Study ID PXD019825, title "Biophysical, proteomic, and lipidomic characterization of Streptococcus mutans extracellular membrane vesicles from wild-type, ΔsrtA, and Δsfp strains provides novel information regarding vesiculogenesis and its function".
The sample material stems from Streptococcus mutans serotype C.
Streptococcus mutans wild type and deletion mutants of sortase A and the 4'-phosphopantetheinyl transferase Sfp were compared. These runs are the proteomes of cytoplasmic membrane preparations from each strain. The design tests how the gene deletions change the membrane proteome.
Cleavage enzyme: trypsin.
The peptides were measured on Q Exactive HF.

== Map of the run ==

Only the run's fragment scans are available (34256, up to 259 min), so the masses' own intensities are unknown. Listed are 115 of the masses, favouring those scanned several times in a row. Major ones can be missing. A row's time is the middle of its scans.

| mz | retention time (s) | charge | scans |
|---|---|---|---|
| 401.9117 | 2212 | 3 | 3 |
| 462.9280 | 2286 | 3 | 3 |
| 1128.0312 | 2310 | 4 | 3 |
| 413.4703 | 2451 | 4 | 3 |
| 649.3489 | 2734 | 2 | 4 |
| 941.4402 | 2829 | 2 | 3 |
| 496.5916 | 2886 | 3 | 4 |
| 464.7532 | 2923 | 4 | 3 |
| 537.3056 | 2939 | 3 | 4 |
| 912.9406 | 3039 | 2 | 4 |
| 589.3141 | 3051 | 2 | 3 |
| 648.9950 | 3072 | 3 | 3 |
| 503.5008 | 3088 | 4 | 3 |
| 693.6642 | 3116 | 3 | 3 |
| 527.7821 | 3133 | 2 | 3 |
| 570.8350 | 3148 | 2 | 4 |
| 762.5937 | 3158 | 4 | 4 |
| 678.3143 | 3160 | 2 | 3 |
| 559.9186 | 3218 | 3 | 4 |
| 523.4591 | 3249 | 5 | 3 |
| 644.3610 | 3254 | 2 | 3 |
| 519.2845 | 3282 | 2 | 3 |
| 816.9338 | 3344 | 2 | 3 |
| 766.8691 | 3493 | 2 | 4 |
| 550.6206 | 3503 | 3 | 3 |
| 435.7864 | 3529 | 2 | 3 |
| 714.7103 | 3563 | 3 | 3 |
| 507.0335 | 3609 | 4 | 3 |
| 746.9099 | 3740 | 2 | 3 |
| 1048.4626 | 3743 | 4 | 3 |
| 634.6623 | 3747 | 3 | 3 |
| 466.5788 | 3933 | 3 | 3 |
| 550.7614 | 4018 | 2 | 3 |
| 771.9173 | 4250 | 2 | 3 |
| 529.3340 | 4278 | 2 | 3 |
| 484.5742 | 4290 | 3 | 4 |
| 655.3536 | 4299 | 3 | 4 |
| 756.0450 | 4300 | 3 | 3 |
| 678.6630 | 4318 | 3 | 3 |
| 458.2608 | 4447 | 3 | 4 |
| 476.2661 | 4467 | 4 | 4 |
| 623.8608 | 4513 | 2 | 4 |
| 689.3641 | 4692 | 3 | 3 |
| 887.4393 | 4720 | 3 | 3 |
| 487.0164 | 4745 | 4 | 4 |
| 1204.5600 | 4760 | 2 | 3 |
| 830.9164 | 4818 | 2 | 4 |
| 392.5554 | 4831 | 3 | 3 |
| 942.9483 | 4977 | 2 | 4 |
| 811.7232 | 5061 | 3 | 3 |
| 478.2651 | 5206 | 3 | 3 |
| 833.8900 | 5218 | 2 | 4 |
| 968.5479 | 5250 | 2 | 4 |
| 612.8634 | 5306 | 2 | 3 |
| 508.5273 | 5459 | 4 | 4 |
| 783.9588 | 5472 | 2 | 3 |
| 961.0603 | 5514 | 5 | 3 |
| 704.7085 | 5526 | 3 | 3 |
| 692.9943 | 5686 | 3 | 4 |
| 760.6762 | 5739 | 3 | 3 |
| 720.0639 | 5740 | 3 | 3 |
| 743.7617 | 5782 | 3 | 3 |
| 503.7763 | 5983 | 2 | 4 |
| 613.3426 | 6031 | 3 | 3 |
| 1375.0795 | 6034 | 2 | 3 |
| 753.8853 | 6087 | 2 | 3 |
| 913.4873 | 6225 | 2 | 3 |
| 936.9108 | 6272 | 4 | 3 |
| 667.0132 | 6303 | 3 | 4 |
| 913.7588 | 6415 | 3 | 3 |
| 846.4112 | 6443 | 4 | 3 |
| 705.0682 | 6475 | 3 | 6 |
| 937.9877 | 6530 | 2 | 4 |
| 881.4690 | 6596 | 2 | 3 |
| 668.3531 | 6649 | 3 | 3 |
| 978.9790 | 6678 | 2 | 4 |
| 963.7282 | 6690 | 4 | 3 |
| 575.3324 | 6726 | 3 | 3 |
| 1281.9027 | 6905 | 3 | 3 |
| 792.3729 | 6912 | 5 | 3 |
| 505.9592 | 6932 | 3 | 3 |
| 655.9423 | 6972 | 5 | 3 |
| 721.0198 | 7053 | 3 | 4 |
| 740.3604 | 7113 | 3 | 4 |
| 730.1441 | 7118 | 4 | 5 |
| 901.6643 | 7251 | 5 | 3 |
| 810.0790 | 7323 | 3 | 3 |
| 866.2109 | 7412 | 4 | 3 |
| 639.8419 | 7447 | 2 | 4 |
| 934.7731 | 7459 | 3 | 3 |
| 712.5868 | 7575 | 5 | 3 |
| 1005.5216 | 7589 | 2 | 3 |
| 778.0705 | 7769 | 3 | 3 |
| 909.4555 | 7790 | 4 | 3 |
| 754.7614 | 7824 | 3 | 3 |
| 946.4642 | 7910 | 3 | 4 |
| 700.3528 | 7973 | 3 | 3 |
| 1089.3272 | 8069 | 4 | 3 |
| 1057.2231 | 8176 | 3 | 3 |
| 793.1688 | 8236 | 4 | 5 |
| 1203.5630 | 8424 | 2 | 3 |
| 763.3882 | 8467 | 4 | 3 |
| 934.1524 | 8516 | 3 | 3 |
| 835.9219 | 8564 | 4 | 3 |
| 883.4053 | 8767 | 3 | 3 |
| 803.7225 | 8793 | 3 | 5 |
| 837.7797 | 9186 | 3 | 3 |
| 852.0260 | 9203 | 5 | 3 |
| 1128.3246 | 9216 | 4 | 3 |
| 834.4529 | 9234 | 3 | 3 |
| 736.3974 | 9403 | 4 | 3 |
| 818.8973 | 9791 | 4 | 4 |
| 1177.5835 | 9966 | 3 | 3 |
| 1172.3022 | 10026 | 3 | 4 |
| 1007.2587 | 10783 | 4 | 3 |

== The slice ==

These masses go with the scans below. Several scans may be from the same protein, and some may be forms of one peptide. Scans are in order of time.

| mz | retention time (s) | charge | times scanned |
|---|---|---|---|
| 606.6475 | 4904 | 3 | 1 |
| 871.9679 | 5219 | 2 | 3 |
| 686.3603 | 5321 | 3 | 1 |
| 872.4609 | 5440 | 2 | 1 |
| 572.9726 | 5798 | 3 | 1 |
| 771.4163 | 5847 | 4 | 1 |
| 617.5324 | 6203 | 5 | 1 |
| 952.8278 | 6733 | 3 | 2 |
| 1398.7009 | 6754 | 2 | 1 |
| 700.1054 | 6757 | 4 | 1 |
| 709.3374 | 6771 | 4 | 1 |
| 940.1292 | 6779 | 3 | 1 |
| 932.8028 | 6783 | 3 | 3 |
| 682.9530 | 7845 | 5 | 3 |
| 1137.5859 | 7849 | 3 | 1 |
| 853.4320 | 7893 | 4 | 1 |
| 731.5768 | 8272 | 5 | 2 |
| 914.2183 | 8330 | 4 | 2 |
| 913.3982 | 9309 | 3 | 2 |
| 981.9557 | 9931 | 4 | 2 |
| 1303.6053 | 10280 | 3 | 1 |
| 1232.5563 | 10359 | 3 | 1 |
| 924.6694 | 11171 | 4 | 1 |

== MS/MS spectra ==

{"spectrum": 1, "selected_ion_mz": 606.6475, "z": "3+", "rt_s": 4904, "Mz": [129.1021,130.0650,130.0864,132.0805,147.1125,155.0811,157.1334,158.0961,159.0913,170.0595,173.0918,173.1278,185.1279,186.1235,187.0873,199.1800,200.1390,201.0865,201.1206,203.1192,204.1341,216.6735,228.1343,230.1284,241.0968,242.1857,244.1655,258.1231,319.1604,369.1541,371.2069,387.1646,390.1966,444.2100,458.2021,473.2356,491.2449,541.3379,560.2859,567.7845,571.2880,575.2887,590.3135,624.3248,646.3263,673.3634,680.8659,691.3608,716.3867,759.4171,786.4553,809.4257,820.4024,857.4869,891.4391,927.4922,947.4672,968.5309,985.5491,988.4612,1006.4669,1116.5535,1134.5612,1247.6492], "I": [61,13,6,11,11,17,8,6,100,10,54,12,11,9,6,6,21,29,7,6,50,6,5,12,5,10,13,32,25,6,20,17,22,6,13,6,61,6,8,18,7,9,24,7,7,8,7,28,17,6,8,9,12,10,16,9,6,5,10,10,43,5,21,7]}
Fragment assignments:
147.1125 → y1 +K
204.1341 → y2 +G
319.1604 → y3 +D
390.1966 → y4 +A
491.2449 → y5 +T
590.3135 → y6 +V
691.3608 → y7 +T
820.4024 → y8 +E
891.4391 → y9 +A
1006.4669 → y10 +D
1134.5612 → y11 +K
567.7845 → y11²⁺
1247.6492 → y12 +L
624.3248 → y12²⁺
680.8659 → y13²⁺ +L
716.3867 → y14²⁺ +A
809.4257 → y15²⁺ +W
201.0865 → b2 +AE
387.1646 → b3 +W
458.2021 → b4 +A
571.2880 → b5 +L
927.4922 → b8 +LKD
129.1021 → y1-H2O
130.0864 → y1-NH3
186.1235 → y2-H2O
187.0873 → y4-NH3²⁺
473.2356 → y5-H2O
988.4612 → y10-H2O
1116.5535 → y11-H2O
369.1541 → b3-H2O
173.0918 → a2
157.1334 → internal-AL-CO
185.1279 → internal-AL
230.1284 → internal-WA-CO
242.1857 → internal-LK
258.1231 → internal-WA
371.2069 → internal-WAL
444.2100 → internal-KDAE
159.0913 → W immonium
Likeliest peptide: AEWALLKDAETVTADGK, 0.99
From: Phosphoenolpyruvate-protein phosphotransferase (ptsI, P45595)

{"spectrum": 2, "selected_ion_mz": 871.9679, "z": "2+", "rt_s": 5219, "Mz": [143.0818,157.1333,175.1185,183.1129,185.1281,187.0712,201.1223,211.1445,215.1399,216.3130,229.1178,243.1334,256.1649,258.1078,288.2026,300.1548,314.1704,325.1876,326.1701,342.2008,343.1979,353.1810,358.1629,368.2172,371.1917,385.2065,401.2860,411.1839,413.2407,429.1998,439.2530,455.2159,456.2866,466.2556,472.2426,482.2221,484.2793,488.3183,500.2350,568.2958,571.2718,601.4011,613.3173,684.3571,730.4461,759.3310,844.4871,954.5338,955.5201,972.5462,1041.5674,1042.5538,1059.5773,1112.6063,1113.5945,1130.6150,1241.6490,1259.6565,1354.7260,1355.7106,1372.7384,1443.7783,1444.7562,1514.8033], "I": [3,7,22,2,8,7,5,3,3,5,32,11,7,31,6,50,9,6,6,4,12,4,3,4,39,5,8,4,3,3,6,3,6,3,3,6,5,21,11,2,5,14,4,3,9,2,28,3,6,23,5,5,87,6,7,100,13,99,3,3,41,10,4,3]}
Fragment assignments:
175.1185 → y1 +R
288.2026 → y2 +I
401.2860 → y3 +L
488.3183 → y4 +S
601.4011 → y5 +L
730.4461 → y6 +E
844.4871 → y7 +N
972.5462 → y8 +Q
1059.5773 → y9 +S
1130.6150 → y10 +A
1259.6565 → y11 +E
1372.7384 → y12 +L
1443.7783 → y13 +A
1514.8033 → y14 +A
229.1178 → b2 +LD
300.1548 → b3 +A
371.1917 → b4 +A
484.2793 → b5 +L
613.3173 → b6 +E
684.3571 → b7 +A
954.5338 → y8-H2O
955.5201 → y8-NH3
1041.5674 → y9-H2O
1042.5538 → y9-NH3
1112.6063 → y10-H2O
1113.5945 → y10-NH3
1241.6490 → y11-H2O
1354.7260 → y12-H2O
1355.7106 → y12-NH3
353.1810 → b4-H2O
201.1223 → a2
343.1979 → a4
143.0818 → internal-AA
157.1333 → internal-AL-CO
185.1281 → internal-AL
187.0712 → internal-DA
215.1399 → internal-LE-CO
243.1334 → internal-LE
256.1649 → internal-AAL
258.1078 → internal-DAA
314.1704 → internal-ALE
385.2065 → internal-AALE
Likeliest peptide: LDAALEASQNELSLIR, 0.99
From: Phosphoenolpyruvate-protein phosphotransferase (ptsI, P45595)

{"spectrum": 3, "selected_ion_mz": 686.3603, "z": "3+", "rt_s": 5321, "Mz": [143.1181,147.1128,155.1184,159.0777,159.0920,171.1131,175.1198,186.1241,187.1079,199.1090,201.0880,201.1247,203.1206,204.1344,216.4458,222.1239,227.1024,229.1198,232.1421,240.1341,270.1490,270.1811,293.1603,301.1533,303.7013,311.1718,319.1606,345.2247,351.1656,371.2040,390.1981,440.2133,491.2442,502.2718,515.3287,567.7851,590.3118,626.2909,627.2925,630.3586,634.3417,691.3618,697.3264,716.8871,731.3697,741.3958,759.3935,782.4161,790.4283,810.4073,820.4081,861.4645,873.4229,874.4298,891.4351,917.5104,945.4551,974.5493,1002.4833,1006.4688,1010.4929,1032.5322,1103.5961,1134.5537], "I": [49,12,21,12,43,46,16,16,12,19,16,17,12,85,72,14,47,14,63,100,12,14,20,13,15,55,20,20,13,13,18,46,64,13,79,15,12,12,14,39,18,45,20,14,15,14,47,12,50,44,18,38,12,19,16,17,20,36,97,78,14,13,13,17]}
Compared with scan 1, this peptide measures about 239.14 Da heavier. The peaks in common include that scan's y5, y6, y7, y8, y9, y10, y11 and y11²⁺. Shifted by that mass: scan 1's b2 to 440.2133 (b4 here), b3 to 626.2909 (b5 here), b4 to 697.3264 (b6 here), b5 to 810.4073 (b7 here).
Fragment assignments:
147.1128 → y1 +K
204.1344 → y2 +G
319.1606 → y3 +D
390.1981 → y4 +A
491.2442 → y5 +T
590.3118 → y6 +V
691.3618 → y7 +T
820.4081 → y8 +E
891.4351 → y9 +A
1006.4688 → y10 +D
1134.5537 → y11 +K
567.7851 → y11²⁺
240.1341 → b2 +(pyro)-QK
311.1718 → b3 +A
440.2133 → b4 +E
626.2909 → b5 +W
697.3264 → b6 +A
810.4073 → b7 +L
186.1241 → y2-H2O
187.1079 → y2-NH3
301.1533 → y3-H2O
873.4229 → y9-H2O
222.1239 → b2-H2O
293.1603 → b3-H2O
782.4161 → a7
201.0880 → internal-AE
201.1247 → internal-TV
159.0920 → W immonium
Likeliest peptide: (pyro)-QKAEWALLKDAETVTADGK, 0.90
From: Phosphoenolpyruvate-protein phosphotransferase (ptsI, P45595)

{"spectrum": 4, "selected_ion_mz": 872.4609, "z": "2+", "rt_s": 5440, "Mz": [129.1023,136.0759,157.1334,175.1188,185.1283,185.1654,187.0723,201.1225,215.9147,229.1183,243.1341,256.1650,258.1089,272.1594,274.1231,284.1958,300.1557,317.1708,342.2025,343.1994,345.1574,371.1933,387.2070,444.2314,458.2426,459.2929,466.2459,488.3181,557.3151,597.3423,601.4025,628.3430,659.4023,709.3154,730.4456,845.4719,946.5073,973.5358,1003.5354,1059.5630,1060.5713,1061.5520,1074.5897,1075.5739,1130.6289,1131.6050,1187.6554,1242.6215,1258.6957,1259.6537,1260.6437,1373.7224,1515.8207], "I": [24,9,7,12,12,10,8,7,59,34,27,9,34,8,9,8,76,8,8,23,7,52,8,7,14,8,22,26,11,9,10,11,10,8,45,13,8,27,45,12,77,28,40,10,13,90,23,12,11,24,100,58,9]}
Compared with scan 2, the neutral mass is about 0.99 Da heavier. Shared peaks include scan 2's b2, b3, b4, y1, y4, y5 and y6. Shifted by that mass: that scan's y7 to 845.4719, y8 to 973.5358, y9 to 1060.5713, y10 to 1131.6050, y11 to 1260.6437.
Fragment assignments:
175.1188 → y1 +R
488.3181 → y4 +SLI
601.4025 → y5 +L
730.4456 → y6 +E
845.4719 → y7 +N(deam)
973.5358 → y8 +Q
1060.5713 → y9 +S
1131.6050 → y10 +A
1260.6437 → y11 +E
1373.7224 → y12 +L
229.1183 → b2 +LD
300.1557 → b3 +A
371.1933 → b4 +A
1242.6215 → y11-H2O
201.1225 → a2
272.1594 → a3
343.1994 → a4
157.1334 → internal-AL-CO
185.1283 → internal-AL
187.0723 → internal-DA
243.1341 → internal-LE
256.1650 → internal-AAL
258.1089 → internal-DAA
Likeliest peptide: LDAALEASQN(deam)ELSLIR, 0.99
From: Phosphoenolpyruvate-protein phosphotransferase (ptsI, P45595)

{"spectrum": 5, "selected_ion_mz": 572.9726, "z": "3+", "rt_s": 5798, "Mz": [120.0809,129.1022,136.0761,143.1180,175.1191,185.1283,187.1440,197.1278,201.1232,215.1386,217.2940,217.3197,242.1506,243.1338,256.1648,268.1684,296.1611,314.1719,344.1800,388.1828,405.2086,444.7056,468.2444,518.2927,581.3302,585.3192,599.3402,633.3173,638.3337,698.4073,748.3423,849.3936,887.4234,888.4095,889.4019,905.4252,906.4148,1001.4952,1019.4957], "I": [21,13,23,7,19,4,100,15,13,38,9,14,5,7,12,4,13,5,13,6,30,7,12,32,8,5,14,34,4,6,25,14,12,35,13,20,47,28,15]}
Fragment assignments:
175.1191 → y1 +R
405.2086 → y3 +TE
518.2927 → y4 +I
633.3173 → y5 +D
748.3423 → y6 +N(deam)
849.3936 → y7 +T
906.4148 → y8 +G
1019.4957 → y9 +L
215.1386 → b2 +TL
344.1800 → b3 +E
599.3402 → b6 +IAA
698.4073 → b7 +V
388.1828 → y3-NH3
888.4095 → y8-H2O
444.7056 → y8-H2O²⁺
1001.4952 → y9-H2O
197.1278 → b2-H2O
581.3302 → b6-H2O
187.1440 → a2
185.1283 → internal-IA
242.1506 → internal-AAV
243.1338 → internal-LE
256.1648 → internal-IAA
296.1611 → internal-EIA-H2O
314.1719 → internal-EIA
Likeliest peptide: TLEIAAVLGTN(deam)DITER, 0.99
From: Phosphoenolpyruvate-protein phosphotransferase (ptsI, P45595)

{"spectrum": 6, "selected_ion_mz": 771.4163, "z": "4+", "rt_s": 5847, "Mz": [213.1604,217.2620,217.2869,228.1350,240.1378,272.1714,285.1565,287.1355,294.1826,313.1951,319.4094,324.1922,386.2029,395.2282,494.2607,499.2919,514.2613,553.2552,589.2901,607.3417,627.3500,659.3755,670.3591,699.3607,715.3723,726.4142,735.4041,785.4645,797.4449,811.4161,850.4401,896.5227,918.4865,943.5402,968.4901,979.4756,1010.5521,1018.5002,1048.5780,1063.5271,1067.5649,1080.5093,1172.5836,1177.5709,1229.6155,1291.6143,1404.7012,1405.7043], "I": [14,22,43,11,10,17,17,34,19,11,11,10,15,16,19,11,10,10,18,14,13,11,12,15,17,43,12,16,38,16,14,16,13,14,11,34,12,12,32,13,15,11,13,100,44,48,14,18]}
Fragment assignments:
294.1826 → y2 +FK
494.2607 → y4 +AE
607.3417 → y5 +I
735.4041 → y6 +Q
850.4401 → y7 +D
979.4756 → y8 +E
1080.5093 → y9 +T
1177.5709 → y10 +P
589.2901 → y10²⁺
1291.6143 → y11 +N
1404.7012 → y12 +I
514.2613 → b5
627.3500 → b6 +I
726.4142 → b7 +V
797.4449 → b8 +A
896.5227 → b9 +V
1010.5521 → b10 +N
1067.5649 → b11 +G
213.1604 → internal-IV
228.1350 → internal-QV
285.1565 → internal-AVN
287.1355 → internal-TGQ
386.2029 → internal-NGIT
1405.7043 → y12 13C
Likeliest peptide: VKNGDIVAVNGITGQVIINPTEDQIAEFK, 0.99
From: Phosphoenolpyruvate-protein phosphotransferase (ptsI, P45595)

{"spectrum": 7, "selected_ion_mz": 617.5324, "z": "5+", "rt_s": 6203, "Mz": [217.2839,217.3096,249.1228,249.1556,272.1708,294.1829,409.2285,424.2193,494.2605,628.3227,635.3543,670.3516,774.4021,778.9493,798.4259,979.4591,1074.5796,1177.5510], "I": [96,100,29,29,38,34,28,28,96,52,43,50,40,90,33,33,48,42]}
Against scan 6, this peptide measures about 0.99 Da heavier. Recurring here: that scan's y2, y4, y8 and y10. Moved by the same mass: scan 6's b8 to 798.4259.
Fragment assignments:
294.1829 → y2 +FK
494.2605 → y4 +AE
979.4591 → y8
1177.5510 → y10 +PT
628.3227 → b6
798.4259 → b8 +VA
670.3516 → b14²⁺
249.1228 → b5-H2O²⁺
Likeliest peptide: VKN(deam)GDIVAVNGITGQVIINPTEDQIAEFK, 0.80
From: Phosphoenolpyruvate-protein phosphotransferase (ptsI, P45595), if the peptide is right

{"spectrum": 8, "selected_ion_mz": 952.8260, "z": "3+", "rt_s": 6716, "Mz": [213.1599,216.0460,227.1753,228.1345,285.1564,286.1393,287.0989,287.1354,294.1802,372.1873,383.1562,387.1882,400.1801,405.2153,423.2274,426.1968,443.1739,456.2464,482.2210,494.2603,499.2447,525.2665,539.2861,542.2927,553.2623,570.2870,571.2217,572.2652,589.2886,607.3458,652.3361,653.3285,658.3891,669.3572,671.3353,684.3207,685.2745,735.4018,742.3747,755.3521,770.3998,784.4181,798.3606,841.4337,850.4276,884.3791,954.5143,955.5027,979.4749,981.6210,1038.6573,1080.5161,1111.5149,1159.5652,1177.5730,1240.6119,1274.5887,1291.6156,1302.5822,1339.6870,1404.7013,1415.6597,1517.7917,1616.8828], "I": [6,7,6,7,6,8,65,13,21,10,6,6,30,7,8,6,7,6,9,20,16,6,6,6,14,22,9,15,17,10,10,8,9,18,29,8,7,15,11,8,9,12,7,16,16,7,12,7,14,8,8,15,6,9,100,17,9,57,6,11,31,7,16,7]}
Against scan 6, the neutral mass is about 226.18 Da lighter. The peaks in common include scan 6's y6, y7, y8, y9, y10, y10²⁺, y11 and y12.
Fragment assignments:
294.1802 → y2 +FK
423.2274 → y3 +E
494.2603 → y4 +A
607.3458 → y5 +I
735.4018 → y6 +Q
850.4276 → y7 +D
979.4749 → y8 +E
1080.5161 → y9 +T
1177.5730 → y10 +P
589.2886 → y10²⁺
1291.6156 → y11 +N
1404.7013 → y12 +I
1517.7917 → y13 +I
287.0989 → b3 +NGD
400.1801 → b4 +I
499.2447 → b5 +V
570.2870 → b6 +A
669.3572 → b7 +V
1240.6119 → b13
1339.6870 → b14 +V
405.2153 → y3-H2O
1159.5652 → y10-H2O
1274.5887 → y11-NH3
383.1562 → b4-NH3
482.2210 → b5-NH3
553.2623 → b6-NH3
652.3361 → b7-NH3
372.1873 → a4
542.2927 → a6
213.1599 → internal-IV
227.1753 → internal-II
228.1345 → internal-QV
285.1564 → internal-GQV
286.1393 → internal-GDI
287.1354 → internal-TGQ
387.1882 → internal-N(deam)GIT
443.1739 → internal-PTED
684.3207 → internal-PTEDQI
Likeliest peptide: NGDIVAVN(deam)GITGQVIINPTEDQIAEFK, 0.90; else NGDIVAVNGITGQ(deam)VIINPTEDQIAEFK, 0.10
Too few site-determining ions to place the modification firmly.
From: Phosphoenolpyruvate-protein phosphotransferase (ptsI, P45595)

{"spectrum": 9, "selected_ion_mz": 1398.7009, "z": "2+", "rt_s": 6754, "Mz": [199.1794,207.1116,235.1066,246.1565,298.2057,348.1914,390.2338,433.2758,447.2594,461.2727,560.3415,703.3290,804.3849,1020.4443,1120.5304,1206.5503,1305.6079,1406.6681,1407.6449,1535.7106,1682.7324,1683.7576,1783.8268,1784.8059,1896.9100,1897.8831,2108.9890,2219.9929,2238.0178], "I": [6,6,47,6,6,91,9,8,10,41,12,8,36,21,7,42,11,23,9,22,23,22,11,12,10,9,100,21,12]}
Fragment assignments:
246.1565 → y2 +AR
703.3290 → y6
804.3849 → y7 +T
1020.4443 → y9 +TD
1206.5503 → y11 +SV
1305.6079 → y12 +V
1406.6681 → y13 +T
1535.7106 → y14 +E
1783.8268 → y16 +TF
1896.9100 → y17 +L
2108.9890 → y19 +PD
235.1066 → b2 +AY
348.1914 → b3 +L
461.2727 → b4 +L
560.3415 → b5 +V
2219.9929 → y20-NH3
207.1116 → a2
433.2758 → a4
390.2338 → internal-YLL
Likeliest peptide: AYLLVQPDLTFETVSVTDTQAEEAR, 0.99
From: Phosphoenolpyruvate-protein phosphotransferase (ptsI, P45595)

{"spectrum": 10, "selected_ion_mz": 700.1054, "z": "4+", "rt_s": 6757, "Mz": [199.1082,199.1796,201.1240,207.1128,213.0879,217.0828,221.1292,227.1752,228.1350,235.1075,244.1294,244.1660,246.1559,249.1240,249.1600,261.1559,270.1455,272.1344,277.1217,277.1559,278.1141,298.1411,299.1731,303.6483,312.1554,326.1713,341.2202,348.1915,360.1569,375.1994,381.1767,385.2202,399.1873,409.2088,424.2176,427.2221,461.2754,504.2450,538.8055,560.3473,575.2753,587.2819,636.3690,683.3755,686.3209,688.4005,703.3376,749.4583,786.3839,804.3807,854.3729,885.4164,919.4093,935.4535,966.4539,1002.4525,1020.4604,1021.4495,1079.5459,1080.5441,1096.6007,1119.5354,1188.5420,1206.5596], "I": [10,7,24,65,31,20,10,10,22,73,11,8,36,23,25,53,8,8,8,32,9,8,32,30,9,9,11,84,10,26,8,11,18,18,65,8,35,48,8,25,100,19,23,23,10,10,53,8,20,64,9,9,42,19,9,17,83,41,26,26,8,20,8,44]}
Fragment assignments:
246.1559 → y2 +AR
375.1994 → y3 +E
504.2450 → y4 +E
575.2753 → y5 +A
703.3376 → y6 +Q
804.3807 → y7 +T
919.4093 → y8 +D
1020.4604 → y9 +T
1119.5354 → y10 +V
1206.5596 → y11 +S
235.1075 → b2 +AY
348.1915 → b3 +L
461.2754 → b4 +L
560.3473 → b5 +V
688.4005 → b6 +Q
786.3839 → y7-H2O
1002.4525 → y9-H2O
1188.5420 → y11-H2O
1096.6007 → b10-H2O
207.1128 → a2
199.1796 → internal-LL-CO
201.1240 → internal-TV
213.0879 → internal-PD
217.0828 → internal-TD
221.1292 → internal-TF-CO
227.1752 → internal-LL
228.1350 → internal-VQ
249.1240 → internal-TF
249.1600 → internal-YL-CO
277.1559 → internal-YL
326.1713 → internal-PDL
341.2202 → internal-LVQ
Likeliest peptide: AYLLVQPDLTFETVSVTDTQAEEAR as its M+1 isotope, 0.99
From: Phosphoenolpyruvate-protein phosphotransferase (ptsI, P45595)

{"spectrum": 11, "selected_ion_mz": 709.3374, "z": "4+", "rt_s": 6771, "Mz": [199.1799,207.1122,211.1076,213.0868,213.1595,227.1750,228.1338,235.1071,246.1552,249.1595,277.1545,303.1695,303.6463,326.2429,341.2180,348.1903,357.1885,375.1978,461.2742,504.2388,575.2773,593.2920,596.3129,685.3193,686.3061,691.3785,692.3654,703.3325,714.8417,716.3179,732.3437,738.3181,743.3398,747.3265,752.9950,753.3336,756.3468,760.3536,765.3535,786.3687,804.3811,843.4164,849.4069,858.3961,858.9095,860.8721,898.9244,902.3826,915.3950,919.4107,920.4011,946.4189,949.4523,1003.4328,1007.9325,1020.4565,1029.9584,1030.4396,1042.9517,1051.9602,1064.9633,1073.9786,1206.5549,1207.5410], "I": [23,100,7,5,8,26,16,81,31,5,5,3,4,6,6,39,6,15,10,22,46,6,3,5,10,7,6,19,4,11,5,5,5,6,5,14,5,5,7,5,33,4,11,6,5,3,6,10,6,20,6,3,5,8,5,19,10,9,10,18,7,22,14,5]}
Against scan 9, the neutral mass is about 37.93 Da heavier. Shared peaks include scan 9's b2, b3, b4, y2, y6, y7, y9 and y11.
Fragment assignments:
246.1552 → y2 +AR
375.1978 → y3 +E
504.2388 → y4 +E
575.2773 → y5 +A
703.3325 → y6 +Q
804.3811 → y7 +T
919.4107 → y8 +D
1020.4565 → y9 +T
1206.5549 → y11 +SV
860.8721 → y15²⁺
1073.9786 → y19²⁺
235.1071 → b2 +AY
348.1903 → b3 +L
461.2742 → b4 +L
357.1885 → y3-H2O
685.3193 → y6-H2O
686.3061 → y6-NH3
786.3687 → y7-H2O
902.3826 → y8-NH3
1003.4328 → y9-NH3
1064.9633 → y19-H2O²⁺
207.1122 → a2
199.1799 → internal-LL-CO
213.0868 → internal-PD
213.1595 → internal-LV
227.1750 → internal-LL
228.1338 → internal-VQ
249.1595 → internal-YL-CO
277.1545 → internal-YL
326.2429 → internal-LLV
341.2180 → internal-LVQ
Likeliest peptide: AYLLVQPDLTFETVSVTDTQAEEAR with a calcium ion in place of two protons (+37.947 Da); the site is not settled, 0.90
From: Phosphoenolpyruvate-protein phosphotransferase (ptsI, P45595)

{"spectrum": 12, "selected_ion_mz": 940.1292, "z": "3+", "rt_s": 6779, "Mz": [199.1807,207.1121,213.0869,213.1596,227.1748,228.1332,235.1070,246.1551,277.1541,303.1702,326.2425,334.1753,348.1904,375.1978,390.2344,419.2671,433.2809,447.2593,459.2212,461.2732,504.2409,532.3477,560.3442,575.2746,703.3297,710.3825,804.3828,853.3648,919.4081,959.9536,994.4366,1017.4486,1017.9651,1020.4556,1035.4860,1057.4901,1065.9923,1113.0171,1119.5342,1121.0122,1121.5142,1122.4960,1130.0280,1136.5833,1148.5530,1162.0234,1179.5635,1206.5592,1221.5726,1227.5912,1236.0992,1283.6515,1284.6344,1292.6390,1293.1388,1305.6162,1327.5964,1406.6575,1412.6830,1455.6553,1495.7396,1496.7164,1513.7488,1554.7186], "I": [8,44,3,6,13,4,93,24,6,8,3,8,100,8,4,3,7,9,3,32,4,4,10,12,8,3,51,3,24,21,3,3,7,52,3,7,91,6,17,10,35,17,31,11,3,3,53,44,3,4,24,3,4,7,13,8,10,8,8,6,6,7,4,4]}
Against scan 9, the neutral mass is about 21.98 Da heavier. Recurring here: scan 9's b5, y2, y6, y7, y9, y11, y12 and y13.
Fragment assignments:
246.1551 → y2 +AR
375.1978 → y3 +E
504.2409 → y4 +E
575.2746 → y5 +A
703.3297 → y6 +Q
804.3828 → y7 +T
919.4081 → y8 +D
1020.4556 → y9 +T
1119.5342 → y10 +V
1206.5592 → y11 +S
1305.6162 → y12 +V
1406.6575 → y13 +T
1017.4486 → y18²⁺
1065.9923 → y19²⁺ +P
1130.0280 → y20²⁺ +Q
1179.5635 → y21²⁺ +V
1236.0992 → y22²⁺ +L
1292.6390 → y23²⁺ +L
235.1070 → b2 +AY
348.1904 → b3 +L
461.2732 → b4 +L
560.3442 → b5 +V
1136.5833 → b10
1283.6515 → b11 +F
1412.6830 → b12 +E
1513.7488 → b13 +T
1057.4901 → y19-NH3²⁺
1121.0122 → y20-H2O²⁺
1121.5142 → y20-NH3²⁺
1227.5912 → y22-NH3²⁺
1495.7396 → b13-H2O
1496.7164 → b13-NH3
207.1121 → a2
433.2809 → a4
532.3477 → a5
199.1807 → internal-LL-CO
213.1596 → internal-LV
227.1748 → internal-LL
228.1332 → internal-VQ
277.1541 → internal-YL
326.2425 → internal-LLV
390.2344 → internal-YLL
1293.1388 → y23²⁺ 13C
Likeliest peptide: AYLLVQPDLTFETVSVTDTQAEEAR + a sodium ion in place of a proton (+21.982 Da) (site open), 0.90
From: Phosphoenolpyruvate-protein phosphotransferase (ptsI, P45595)

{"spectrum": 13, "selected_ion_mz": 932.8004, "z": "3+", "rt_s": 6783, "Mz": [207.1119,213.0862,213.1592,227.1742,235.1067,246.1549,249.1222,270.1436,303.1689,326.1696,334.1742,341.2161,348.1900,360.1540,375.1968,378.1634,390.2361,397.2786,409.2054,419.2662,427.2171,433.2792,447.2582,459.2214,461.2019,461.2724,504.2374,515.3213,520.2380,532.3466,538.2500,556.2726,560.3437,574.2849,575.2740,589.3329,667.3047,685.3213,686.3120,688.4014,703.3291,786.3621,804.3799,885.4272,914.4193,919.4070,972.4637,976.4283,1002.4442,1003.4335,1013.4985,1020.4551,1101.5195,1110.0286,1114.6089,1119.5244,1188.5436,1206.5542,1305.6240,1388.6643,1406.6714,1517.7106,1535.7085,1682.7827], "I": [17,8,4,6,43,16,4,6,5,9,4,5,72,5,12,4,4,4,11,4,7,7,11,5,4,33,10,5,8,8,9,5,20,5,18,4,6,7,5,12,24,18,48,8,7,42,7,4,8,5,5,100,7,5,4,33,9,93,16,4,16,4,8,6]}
Same neutral mass as scan 9, in a different charge state and at about the same time. The peaks in common include that scan's y2, y6, y7, y9, y11, y12, y13 and y14.
Fragment assignments:
246.1549 → y2 +AR
375.1968 → y3 +E
504.2374 → y4 +E
575.2740 → y5 +A
703.3291 → y6 +Q
804.3799 → y7 +T
919.4070 → y8 +D
1020.4551 → y9 +T
1119.5244 → y10 +V
1206.5542 → y11 +S
1305.6240 → y12 +V
1406.6714 → y13 +T
1535.7085 → y14 +E
1682.7827 → y15 +F
235.1067 → b2 +AY
348.1900 → b3 +L
461.2724 → b4 +L
560.3437 → b5 +V
688.4014 → b6 +Q
1114.6089 → b10
685.3213 → y6-H2O
686.3120 → y6-NH3
786.3621 → y7-H2O
1002.4442 → y9-H2O
1003.4335 → y9-NH3
1101.5195 → y10-H2O
1188.5436 → y11-H2O
1388.6643 → y13-H2O
1517.7106 → y14-H2O
1110.0286 → y20-H2O²⁺
207.1119 → a2
433.2792 → a4
532.3466 → a5
213.0862 → internal-PD
213.1592 → internal-LV
227.1742 → internal-LL
249.1222 → internal-TF
326.1696 → internal-PDL
341.2161 → internal-LVQ
360.1540 → internal-TFE-H2O
378.1634 → internal-TFE
390.2361 → internal-YLL
427.2171 → internal-PDLT
574.2849 → internal-PDLTF
Likeliest peptide: AYLLVQPDLTFETVSVTDTQAEEAR, 0.99
From: Phosphoenolpyruvate-protein phosphotransferase (ptsI, P45595)

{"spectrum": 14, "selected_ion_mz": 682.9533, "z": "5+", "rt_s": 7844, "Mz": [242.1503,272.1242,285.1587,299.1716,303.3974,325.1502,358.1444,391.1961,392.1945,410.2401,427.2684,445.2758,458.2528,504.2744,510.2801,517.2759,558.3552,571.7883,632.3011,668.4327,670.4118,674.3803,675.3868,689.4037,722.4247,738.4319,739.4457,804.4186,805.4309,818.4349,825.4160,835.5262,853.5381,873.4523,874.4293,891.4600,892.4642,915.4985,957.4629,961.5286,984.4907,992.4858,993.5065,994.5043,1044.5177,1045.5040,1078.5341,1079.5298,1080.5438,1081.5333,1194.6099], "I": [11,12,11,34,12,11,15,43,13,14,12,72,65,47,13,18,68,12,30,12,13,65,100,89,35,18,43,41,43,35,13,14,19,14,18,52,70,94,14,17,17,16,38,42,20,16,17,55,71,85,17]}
Fragment assignments:
445.2758 → y4
558.3552 → y5 +I
689.4037 → y6 +M
818.4349 → y7 +E
915.4985 → y8 +P
458.2528 → y8²⁺
427.2684 → b4
571.7883 → b11²⁺
410.2401 → b4-NH3
242.1503 → internal-AAV
272.1242 → internal-EAA
299.1716 → internal-IGQ
358.1444 → internal-PEM
Likeliest peptide: QKAVDTLGEEAAAVFDAHLMVLADPEMIGQIK, 0.60
From: Phosphoenolpyruvate-protein phosphotransferase (ptsI, P45595), if the peptide is right
Probable co-eluting peptide: VLNGLGIAIISTSEGLLTDR (3+), giving y3 391.1961, y4 504.2744, y6 674.3803, y10 1078.5341

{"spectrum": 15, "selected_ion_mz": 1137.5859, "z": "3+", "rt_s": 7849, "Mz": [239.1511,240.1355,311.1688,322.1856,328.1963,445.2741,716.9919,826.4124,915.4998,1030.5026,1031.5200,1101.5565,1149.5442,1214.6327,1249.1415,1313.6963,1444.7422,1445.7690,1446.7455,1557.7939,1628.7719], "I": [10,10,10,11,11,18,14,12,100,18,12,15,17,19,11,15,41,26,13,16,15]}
Fragment assignments:
445.2741 → y4
915.4998 → y8
1030.5026 → y9 +D
1101.5565 → y10 +A
1214.6327 → y11 +L
1313.6963 → y12 +V
1444.7422 → y13 +M
328.1963 → b3 +QKA
239.1511 → b2-H2O
240.1355 → b2-NH3
311.1688 → b3-NH3
1628.7719 → b16-NH3
322.1856 → internal-AHL
Likeliest peptide: QKAVDTLGEEAAAVFDAHLMVLADPEMIGQIK, 0.60
From: Phosphoenolpyruvate-protein phosphotransferase (ptsI, P45595), if the peptide is right

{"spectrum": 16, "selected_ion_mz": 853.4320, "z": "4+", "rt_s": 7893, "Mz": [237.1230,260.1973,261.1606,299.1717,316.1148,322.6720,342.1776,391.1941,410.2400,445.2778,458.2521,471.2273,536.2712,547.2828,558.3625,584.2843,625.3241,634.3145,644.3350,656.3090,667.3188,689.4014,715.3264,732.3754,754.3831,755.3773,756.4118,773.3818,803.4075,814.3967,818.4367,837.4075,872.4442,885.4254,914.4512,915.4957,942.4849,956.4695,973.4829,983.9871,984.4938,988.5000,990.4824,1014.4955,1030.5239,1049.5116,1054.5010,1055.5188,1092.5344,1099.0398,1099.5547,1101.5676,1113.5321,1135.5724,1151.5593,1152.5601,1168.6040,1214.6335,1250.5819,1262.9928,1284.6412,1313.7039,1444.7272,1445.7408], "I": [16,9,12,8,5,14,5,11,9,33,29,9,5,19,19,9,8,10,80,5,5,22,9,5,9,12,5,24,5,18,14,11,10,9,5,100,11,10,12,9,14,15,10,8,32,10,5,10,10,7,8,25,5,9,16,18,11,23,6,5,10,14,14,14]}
Fragment assignments:
260.1973 → y2 +IK
445.2778 → y4 +GQ
558.3625 → y5 +I
689.4014 → y6 +M
818.4367 → y7 +E
915.4957 → y8 +P
458.2521 → y8²⁺
1030.5239 → y9 +D
1101.5676 → y10 +A
1214.6335 → y11 +L
1313.7039 → y12 +V
1444.7272 → y13 +M
1099.5547 → y20²⁺
756.4118 → b7
942.4849 → b9 +GE
536.2712 → b10²⁺ +E
1284.6412 → b13 +AAA
983.9871 → b19²⁺
1049.5116 → b20²⁺ +M
1099.0398 → b21²⁺ +V
1055.5188 → y19-NH3²⁺
410.2400 → b4-NH3
625.3241 → b6-H2O
1054.5010 → b10-NH3
634.3145 → b13-NH3²⁺
814.3967 → b16-H2O²⁺
299.1717 → internal-IGQ
316.1148 → internal-GEE
471.2273 → internal-PEMI
656.3090 → internal-PEMIGQ
984.4938 → b19²⁺ 13C
1445.7408 → y13 13C
Likeliest peptide: QKAVDTLGEEAAAVFDAHLMVLADPEMIGQIK, 0.90
From: Phosphoenolpyruvate-protein phosphotransferase (ptsI, P45595)

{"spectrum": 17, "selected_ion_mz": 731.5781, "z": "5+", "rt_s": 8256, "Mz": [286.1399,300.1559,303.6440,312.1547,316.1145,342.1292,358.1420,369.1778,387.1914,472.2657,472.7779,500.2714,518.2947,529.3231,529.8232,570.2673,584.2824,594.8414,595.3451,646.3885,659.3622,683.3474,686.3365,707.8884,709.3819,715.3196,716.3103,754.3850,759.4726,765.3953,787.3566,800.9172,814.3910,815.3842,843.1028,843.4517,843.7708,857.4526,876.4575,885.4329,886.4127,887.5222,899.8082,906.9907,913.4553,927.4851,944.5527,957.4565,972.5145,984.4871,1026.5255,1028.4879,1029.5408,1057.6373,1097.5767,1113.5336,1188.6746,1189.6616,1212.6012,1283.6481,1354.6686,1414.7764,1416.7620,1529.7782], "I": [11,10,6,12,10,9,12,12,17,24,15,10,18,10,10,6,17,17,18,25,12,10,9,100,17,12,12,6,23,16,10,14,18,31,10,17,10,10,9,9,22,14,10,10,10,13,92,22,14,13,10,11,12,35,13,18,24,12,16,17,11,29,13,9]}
Fragment assignments:
518.2947 → y4
646.3885 → y5 +K
759.4726 → y6 +I
887.5222 → y7 +Q
944.5527 → y8 +G
472.7779 → y8²⁺
1057.6373 → y9 +I
529.3231 → y9²⁺
1188.6746 → y10 +M
594.8414 → y10²⁺
659.3622 → y11²⁺ +E
1414.7764 → y12 +P
707.8884 → y12²⁺
472.2657 → y12³⁺
1529.7782 → y13 +D
765.3953 → y13²⁺
800.9172 → y14²⁺ +A
857.4526 → y15²⁺ +L
906.9907 → y16²⁺ +V
972.5145 → y17²⁺ +M
1097.5767 → y19²⁺ +HL
843.1028 → y22³⁺ +FDA
899.8082 → y24³⁺ +AV
286.1399 → b3 +AVD
387.1914 → b4 +T
500.2714 → b5 +L
686.3365 → b7 +GE
815.3842 → b8 +E
886.4127 → b9 +A
957.4565 → b10 +A
1028.4879 → b11 +A
369.1778 → b4-H2O
300.1559 → internal-LGE
316.1145 → internal-GEE
342.1292 → internal-DPE
358.1420 → internal-PEM
529.8232 → y9²⁺ 13C
595.3451 → y10²⁺ 13C
Likeliest peptide: AVDTLGEEAAAVFDAHLMVLADPEMIGQIKETIR, 0.99
From: Phosphoenolpyruvate-protein phosphotransferase (ptsI, P45595)

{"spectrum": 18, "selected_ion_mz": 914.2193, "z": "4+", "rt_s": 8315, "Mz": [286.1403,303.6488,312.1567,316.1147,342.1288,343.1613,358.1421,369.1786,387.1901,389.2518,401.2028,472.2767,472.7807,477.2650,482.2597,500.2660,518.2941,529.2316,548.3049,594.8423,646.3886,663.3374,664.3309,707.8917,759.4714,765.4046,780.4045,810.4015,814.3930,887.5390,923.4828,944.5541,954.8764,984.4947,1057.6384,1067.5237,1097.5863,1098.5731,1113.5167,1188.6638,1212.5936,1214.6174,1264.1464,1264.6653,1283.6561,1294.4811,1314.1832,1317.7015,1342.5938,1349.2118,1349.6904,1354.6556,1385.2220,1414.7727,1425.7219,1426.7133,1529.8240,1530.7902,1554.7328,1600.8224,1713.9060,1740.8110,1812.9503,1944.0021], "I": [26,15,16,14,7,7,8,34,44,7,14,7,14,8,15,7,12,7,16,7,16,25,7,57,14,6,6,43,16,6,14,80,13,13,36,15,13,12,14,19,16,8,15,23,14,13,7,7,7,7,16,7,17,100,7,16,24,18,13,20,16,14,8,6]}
Same neutral mass as scan 17, at another charge. Recurring here: scan 17's y8²⁺, y9, y10, y10²⁺, y12, y12²⁺, y13²⁺ and y19²⁺.
Fragment assignments:
389.2518 → y3 +TIR
518.2941 → y4 +E
646.3886 → y5 +K
759.4714 → y6 +I
887.5390 → y7 +Q
944.5541 → y8 +G
472.7807 → y8²⁺
1057.6384 → y9 +I
1188.6638 → y10 +M
594.8423 → y10²⁺
1317.7015 → y11 +E
1414.7727 → y12 +P
707.8917 → y12²⁺
765.4046 → y13²⁺ +D
1600.8224 → y14 +A
1713.9060 → y15 +L
1097.5863 → y19²⁺
1264.1464 → y22²⁺ +FDA
1349.2118 → y24²⁺ +AV
923.4828 → y25³⁺ +A
286.1403 → b3 +AVD
387.1901 → b4 +T
500.2660 → b5 +L
369.1786 → b4-H2O
482.2597 → b5-H2O
472.2767 → a5
316.1147 → internal-GEE
342.1288 → internal-DPE
343.1613 → internal-EAAA
358.1421 → internal-PEM
401.2028 → internal-TLGE
Likeliest peptide: AVDTLGEEAAAVFDAHLMVLADPEMIGQIKETIR, 0.99
From: Phosphoenolpyruvate-protein phosphotransferase (ptsI, P45595)

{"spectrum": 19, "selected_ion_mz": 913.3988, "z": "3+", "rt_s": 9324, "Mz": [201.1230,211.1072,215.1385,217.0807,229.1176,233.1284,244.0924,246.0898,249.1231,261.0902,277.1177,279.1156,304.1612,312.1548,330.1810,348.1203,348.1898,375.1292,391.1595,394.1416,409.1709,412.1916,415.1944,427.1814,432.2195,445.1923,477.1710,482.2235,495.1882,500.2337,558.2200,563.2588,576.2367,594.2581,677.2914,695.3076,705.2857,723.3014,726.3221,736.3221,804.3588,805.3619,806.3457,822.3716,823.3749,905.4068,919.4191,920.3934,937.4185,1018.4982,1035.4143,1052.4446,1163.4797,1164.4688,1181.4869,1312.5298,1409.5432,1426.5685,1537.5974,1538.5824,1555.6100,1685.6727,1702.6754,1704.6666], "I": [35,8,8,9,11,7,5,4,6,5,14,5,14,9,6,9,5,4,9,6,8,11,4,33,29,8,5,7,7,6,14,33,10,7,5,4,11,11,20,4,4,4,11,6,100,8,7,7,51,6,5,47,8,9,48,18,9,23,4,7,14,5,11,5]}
Fragment assignments:
304.1612 → y2 +ER
432.2195 → y3 +Q
563.2588 → y4 +M
726.3221 → y5 +Y
823.3749 → y6 +P
412.1916 → y6²⁺
937.4185 → y7 +N
1052.4446 → y8 +D
1181.4869 → y9 +E
1312.5298 → y10 +M
1426.5685 → y11 +N
1555.6100 → y12 +E
1702.6754 → y13 +F
229.1176 → b2 +EV
445.1923 → b4 +TD
576.2367 → b5 +M
723.3014 → b6 +F
822.3716 → b7 +V
415.1944 → y3-NH3
805.3619 → y6-H2O
806.3457 → y6-NH3
920.3934 → y7-NH3
1035.4143 → y8-NH3
1163.4797 → y9-H2O
1164.4688 → y9-NH3
1409.5432 → y11-NH3
1537.5974 → y12-H2O
1538.5824 → y12-NH3
211.1072 → b2-H2O
312.1548 → b3-H2O
427.1814 → b4-H2O
558.2200 → b5-H2O
705.2857 → b6-H2O
804.3588 → b7-H2O
905.4068 → b8-H2O
1018.4982 → b9-H2O
201.1230 → a2
695.3076 → a6
215.1385 → internal-TL
217.0807 → internal-TD
244.0924 → internal-EN
246.0898 → internal-NM
249.1231 → internal-FE-CO
261.0902 → internal-ME
277.1177 → internal-FE
279.1156 → internal-MF
330.1810 → internal-FVT-H2O
348.1203 → internal-TDM
348.1898 → internal-FVT
391.1595 → internal-FEN
394.1416 → internal-DMF
495.1882 → internal-TDMF
Likeliest peptide: EVTDMFVTLFENMEDNPYMQER, 0.99
From: Phosphoenolpyruvate-protein phosphotransferase (ptsI, P45595)

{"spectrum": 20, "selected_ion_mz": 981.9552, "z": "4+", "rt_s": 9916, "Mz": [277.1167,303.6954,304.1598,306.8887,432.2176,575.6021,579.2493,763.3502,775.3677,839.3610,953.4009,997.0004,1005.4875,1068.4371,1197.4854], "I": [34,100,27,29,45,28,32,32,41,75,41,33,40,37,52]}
Fragment assignments:
304.1598 → y2 +ER
432.2176 → y3 +Q
579.2493 → y4 +M(ox)
839.3610 → y6 +PY
953.4009 → y7 +N
1068.4371 → y8 +D
1197.4854 → y9 +E
997.0004 → b18²⁺
775.3677 → y6-CH4SO
277.1167 → internal-FE
Likeliest peptide: TKEVNAESALKEVTDMFVTLFENMEDNPYM(ox)QER, 0.90
From: Phosphoenolpyruvate-protein phosphotransferase (ptsI, P45595)

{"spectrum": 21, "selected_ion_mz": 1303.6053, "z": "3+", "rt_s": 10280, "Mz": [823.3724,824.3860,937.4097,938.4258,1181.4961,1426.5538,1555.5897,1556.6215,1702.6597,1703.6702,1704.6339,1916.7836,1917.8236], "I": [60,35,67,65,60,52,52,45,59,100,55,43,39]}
Against scan 20, the neutral mass is about 16.00 Da lighter. Shifted by that mass: scan 20's y6 to 823.3724, y7 to 937.4097, y9 to 1181.4961.
Fragment assignments:
823.3724 → y6
937.4097 → y7 +N
1181.4961 → y9 +ED
1426.5538 → y11 +NM
1555.5897 → y12 +E
1702.6597 → y13 +F
1916.7836 → y15 +TL
1703.6702 → y13 13C
Likeliest peptide: TKEVNAESALKEVTDMFVTLFENMEDNPYMQER, 0.60
From: Phosphoenolpyruvate-protein phosphotransferase (ptsI, P45595), if the peptide is right

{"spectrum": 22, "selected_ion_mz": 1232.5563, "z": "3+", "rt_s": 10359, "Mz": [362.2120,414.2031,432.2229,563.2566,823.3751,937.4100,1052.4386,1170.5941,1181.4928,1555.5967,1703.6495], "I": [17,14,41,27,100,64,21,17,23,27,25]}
Against scan 19, this peptide measures about 957.47 Da heavier. Recurring here: that scan's y3, y4, y6, y7, y8, y9 and y12.
Fragment assignments:
432.2229 → y3 +QER
563.2566 → y4 +M
823.3751 → y6 +PY
937.4100 → y7 +N
1052.4386 → y8 +D
1181.4928 → y9 +E
1555.5967 → y12 +ENM
414.2031 → b4
1170.5941 → b11
Likeliest peptide: EVNAESALKEVTDM(ox)FVTLFENMEDNPYMQER, 0.85; else EVNAESALKEVTDMFVTLFENM(ox)EDNPYMQER, 0.05
Too few site-determining ions to place the modification firmly.
From: Phosphoenolpyruvate-protein phosphotransferase (ptsI, P45595)

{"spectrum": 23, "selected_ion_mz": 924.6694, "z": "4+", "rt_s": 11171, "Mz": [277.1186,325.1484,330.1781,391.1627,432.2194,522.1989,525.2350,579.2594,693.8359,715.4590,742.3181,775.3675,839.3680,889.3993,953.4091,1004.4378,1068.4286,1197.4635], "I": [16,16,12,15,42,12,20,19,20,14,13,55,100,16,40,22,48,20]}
Against scan 20, this peptide measures about 229.14 Da lighter. Recurring here: scan 20's y3, y4, y6, y7, y8 and y9.
Fragment assignments:
432.2194 → y3 +QER
579.2594 → y4 +M(ox)
742.3181 → y5 +Y
839.3680 → y6 +P
953.4091 → y7 +N
1068.4286 → y8 +D
1197.4635 → y9 +E
693.8359 → b13²⁺
775.3675 → y6-CH4SO
1004.4378 → y8-CH4SO
325.1484 → b3-H2O
525.2350 → b5-H2O
277.1186 → internal-FE
522.1989 → internal-FENM
Likeliest peptide: EVNAESALKEVTDMFVTLFENMEDNPYM(ox)QER, 0.90
From: Phosphoenolpyruvate-protein phosphotransferase (ptsI, P45595)

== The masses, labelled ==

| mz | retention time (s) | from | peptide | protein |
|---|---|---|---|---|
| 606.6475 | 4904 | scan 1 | AEWALLKDAETVTADGK | ptsI |
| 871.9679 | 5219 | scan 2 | LDAALEASQNELSLIR | ptsI |
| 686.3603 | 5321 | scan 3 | (pyro)-QKAEWALLKDAETVTADGK | ptsI |
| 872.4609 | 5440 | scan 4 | LDAALEASQN(deam)ELSLIR | ptsI |
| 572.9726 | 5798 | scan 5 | TLEIAAVLGTN(deam)DITER | ptsI |
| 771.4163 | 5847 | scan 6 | VKNGDIVAVNGITGQVIINPTEDQIAEFK | ptsI |
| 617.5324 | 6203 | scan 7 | VKN(deam)GDIVAVNGITGQVIINPTEDQIAEFK (uncertain) | ptsI, if the peptide is right |
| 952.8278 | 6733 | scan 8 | NGDIVAVN(deam)GITGQVIINPTEDQIAEFK (site uncertain) | ptsI |
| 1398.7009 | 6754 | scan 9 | AYLLVQPDLTFETVSVTDTQAEEAR | ptsI |
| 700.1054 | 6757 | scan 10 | AYLLVQPDLTFETVSVTDTQAEEAR as its M+1 isotope | ptsI |
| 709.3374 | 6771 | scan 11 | AYLLVQPDLTFETVSVTDTQAEEAR, carrying a calcium ion in place of two protons (+37.947 Da) at an undetermined site | ptsI |
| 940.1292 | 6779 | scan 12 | AYLLVQPDLTFETVSVTDTQAEEAR plus a sodium ion in place of a proton (+21.982 Da), site not determined | ptsI |
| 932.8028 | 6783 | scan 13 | AYLLVQPDLTFETVSVTDTQAEEAR | ptsI |
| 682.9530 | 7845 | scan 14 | QKAVDTLGEEAAAVFDAHLMVLADPEMIGQIK (uncertain) | ptsI, if the peptide is right |
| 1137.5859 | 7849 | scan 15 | QKAVDTLGEEAAAVFDAHLMVLADPEMIGQIK (uncertain) | ptsI, if the peptide is right |
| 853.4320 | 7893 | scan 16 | QKAVDTLGEEAAAVFDAHLMVLADPEMIGQIK | ptsI |
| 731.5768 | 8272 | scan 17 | AVDTLGEEAAAVFDAHLMVLADPEMIGQIKETIR | ptsI |
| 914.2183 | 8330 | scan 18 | AVDTLGEEAAAVFDAHLMVLADPEMIGQIKETIR | ptsI |
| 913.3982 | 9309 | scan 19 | EVTDMFVTLFENMEDNPYMQER | ptsI |
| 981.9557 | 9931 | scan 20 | TKEVNAESALKEVTDMFVTLFENMEDNPYM(ox)QER | ptsI |
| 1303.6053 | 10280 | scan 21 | TKEVNAESALKEVTDMFVTLFENMEDNPYMQER (uncertain) | ptsI, if the peptide is right |
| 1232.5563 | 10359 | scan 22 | EVNAESALKEVTDM(ox)FVTLFENMEDNPYMQER (site uncertain) | ptsI |
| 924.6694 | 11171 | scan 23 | EVNAESALKEVTDMFVTLFENMEDNPYM(ox)QER | ptsI |

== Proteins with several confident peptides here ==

- Scans 1, 2, 3, 4, 5, 6, 8, 9, 10, 11, 12, 13, 16, 17, 18, 19, 20, 22 and 23: 12 peptides of Phosphoenolpyruvate-protein phosphotransferase (ptsI, P45595). These scans cover residues 19-128, 198-242 and 251-269 of its 577 residues. Scans 7, 14, 15 and 21 may belong here too.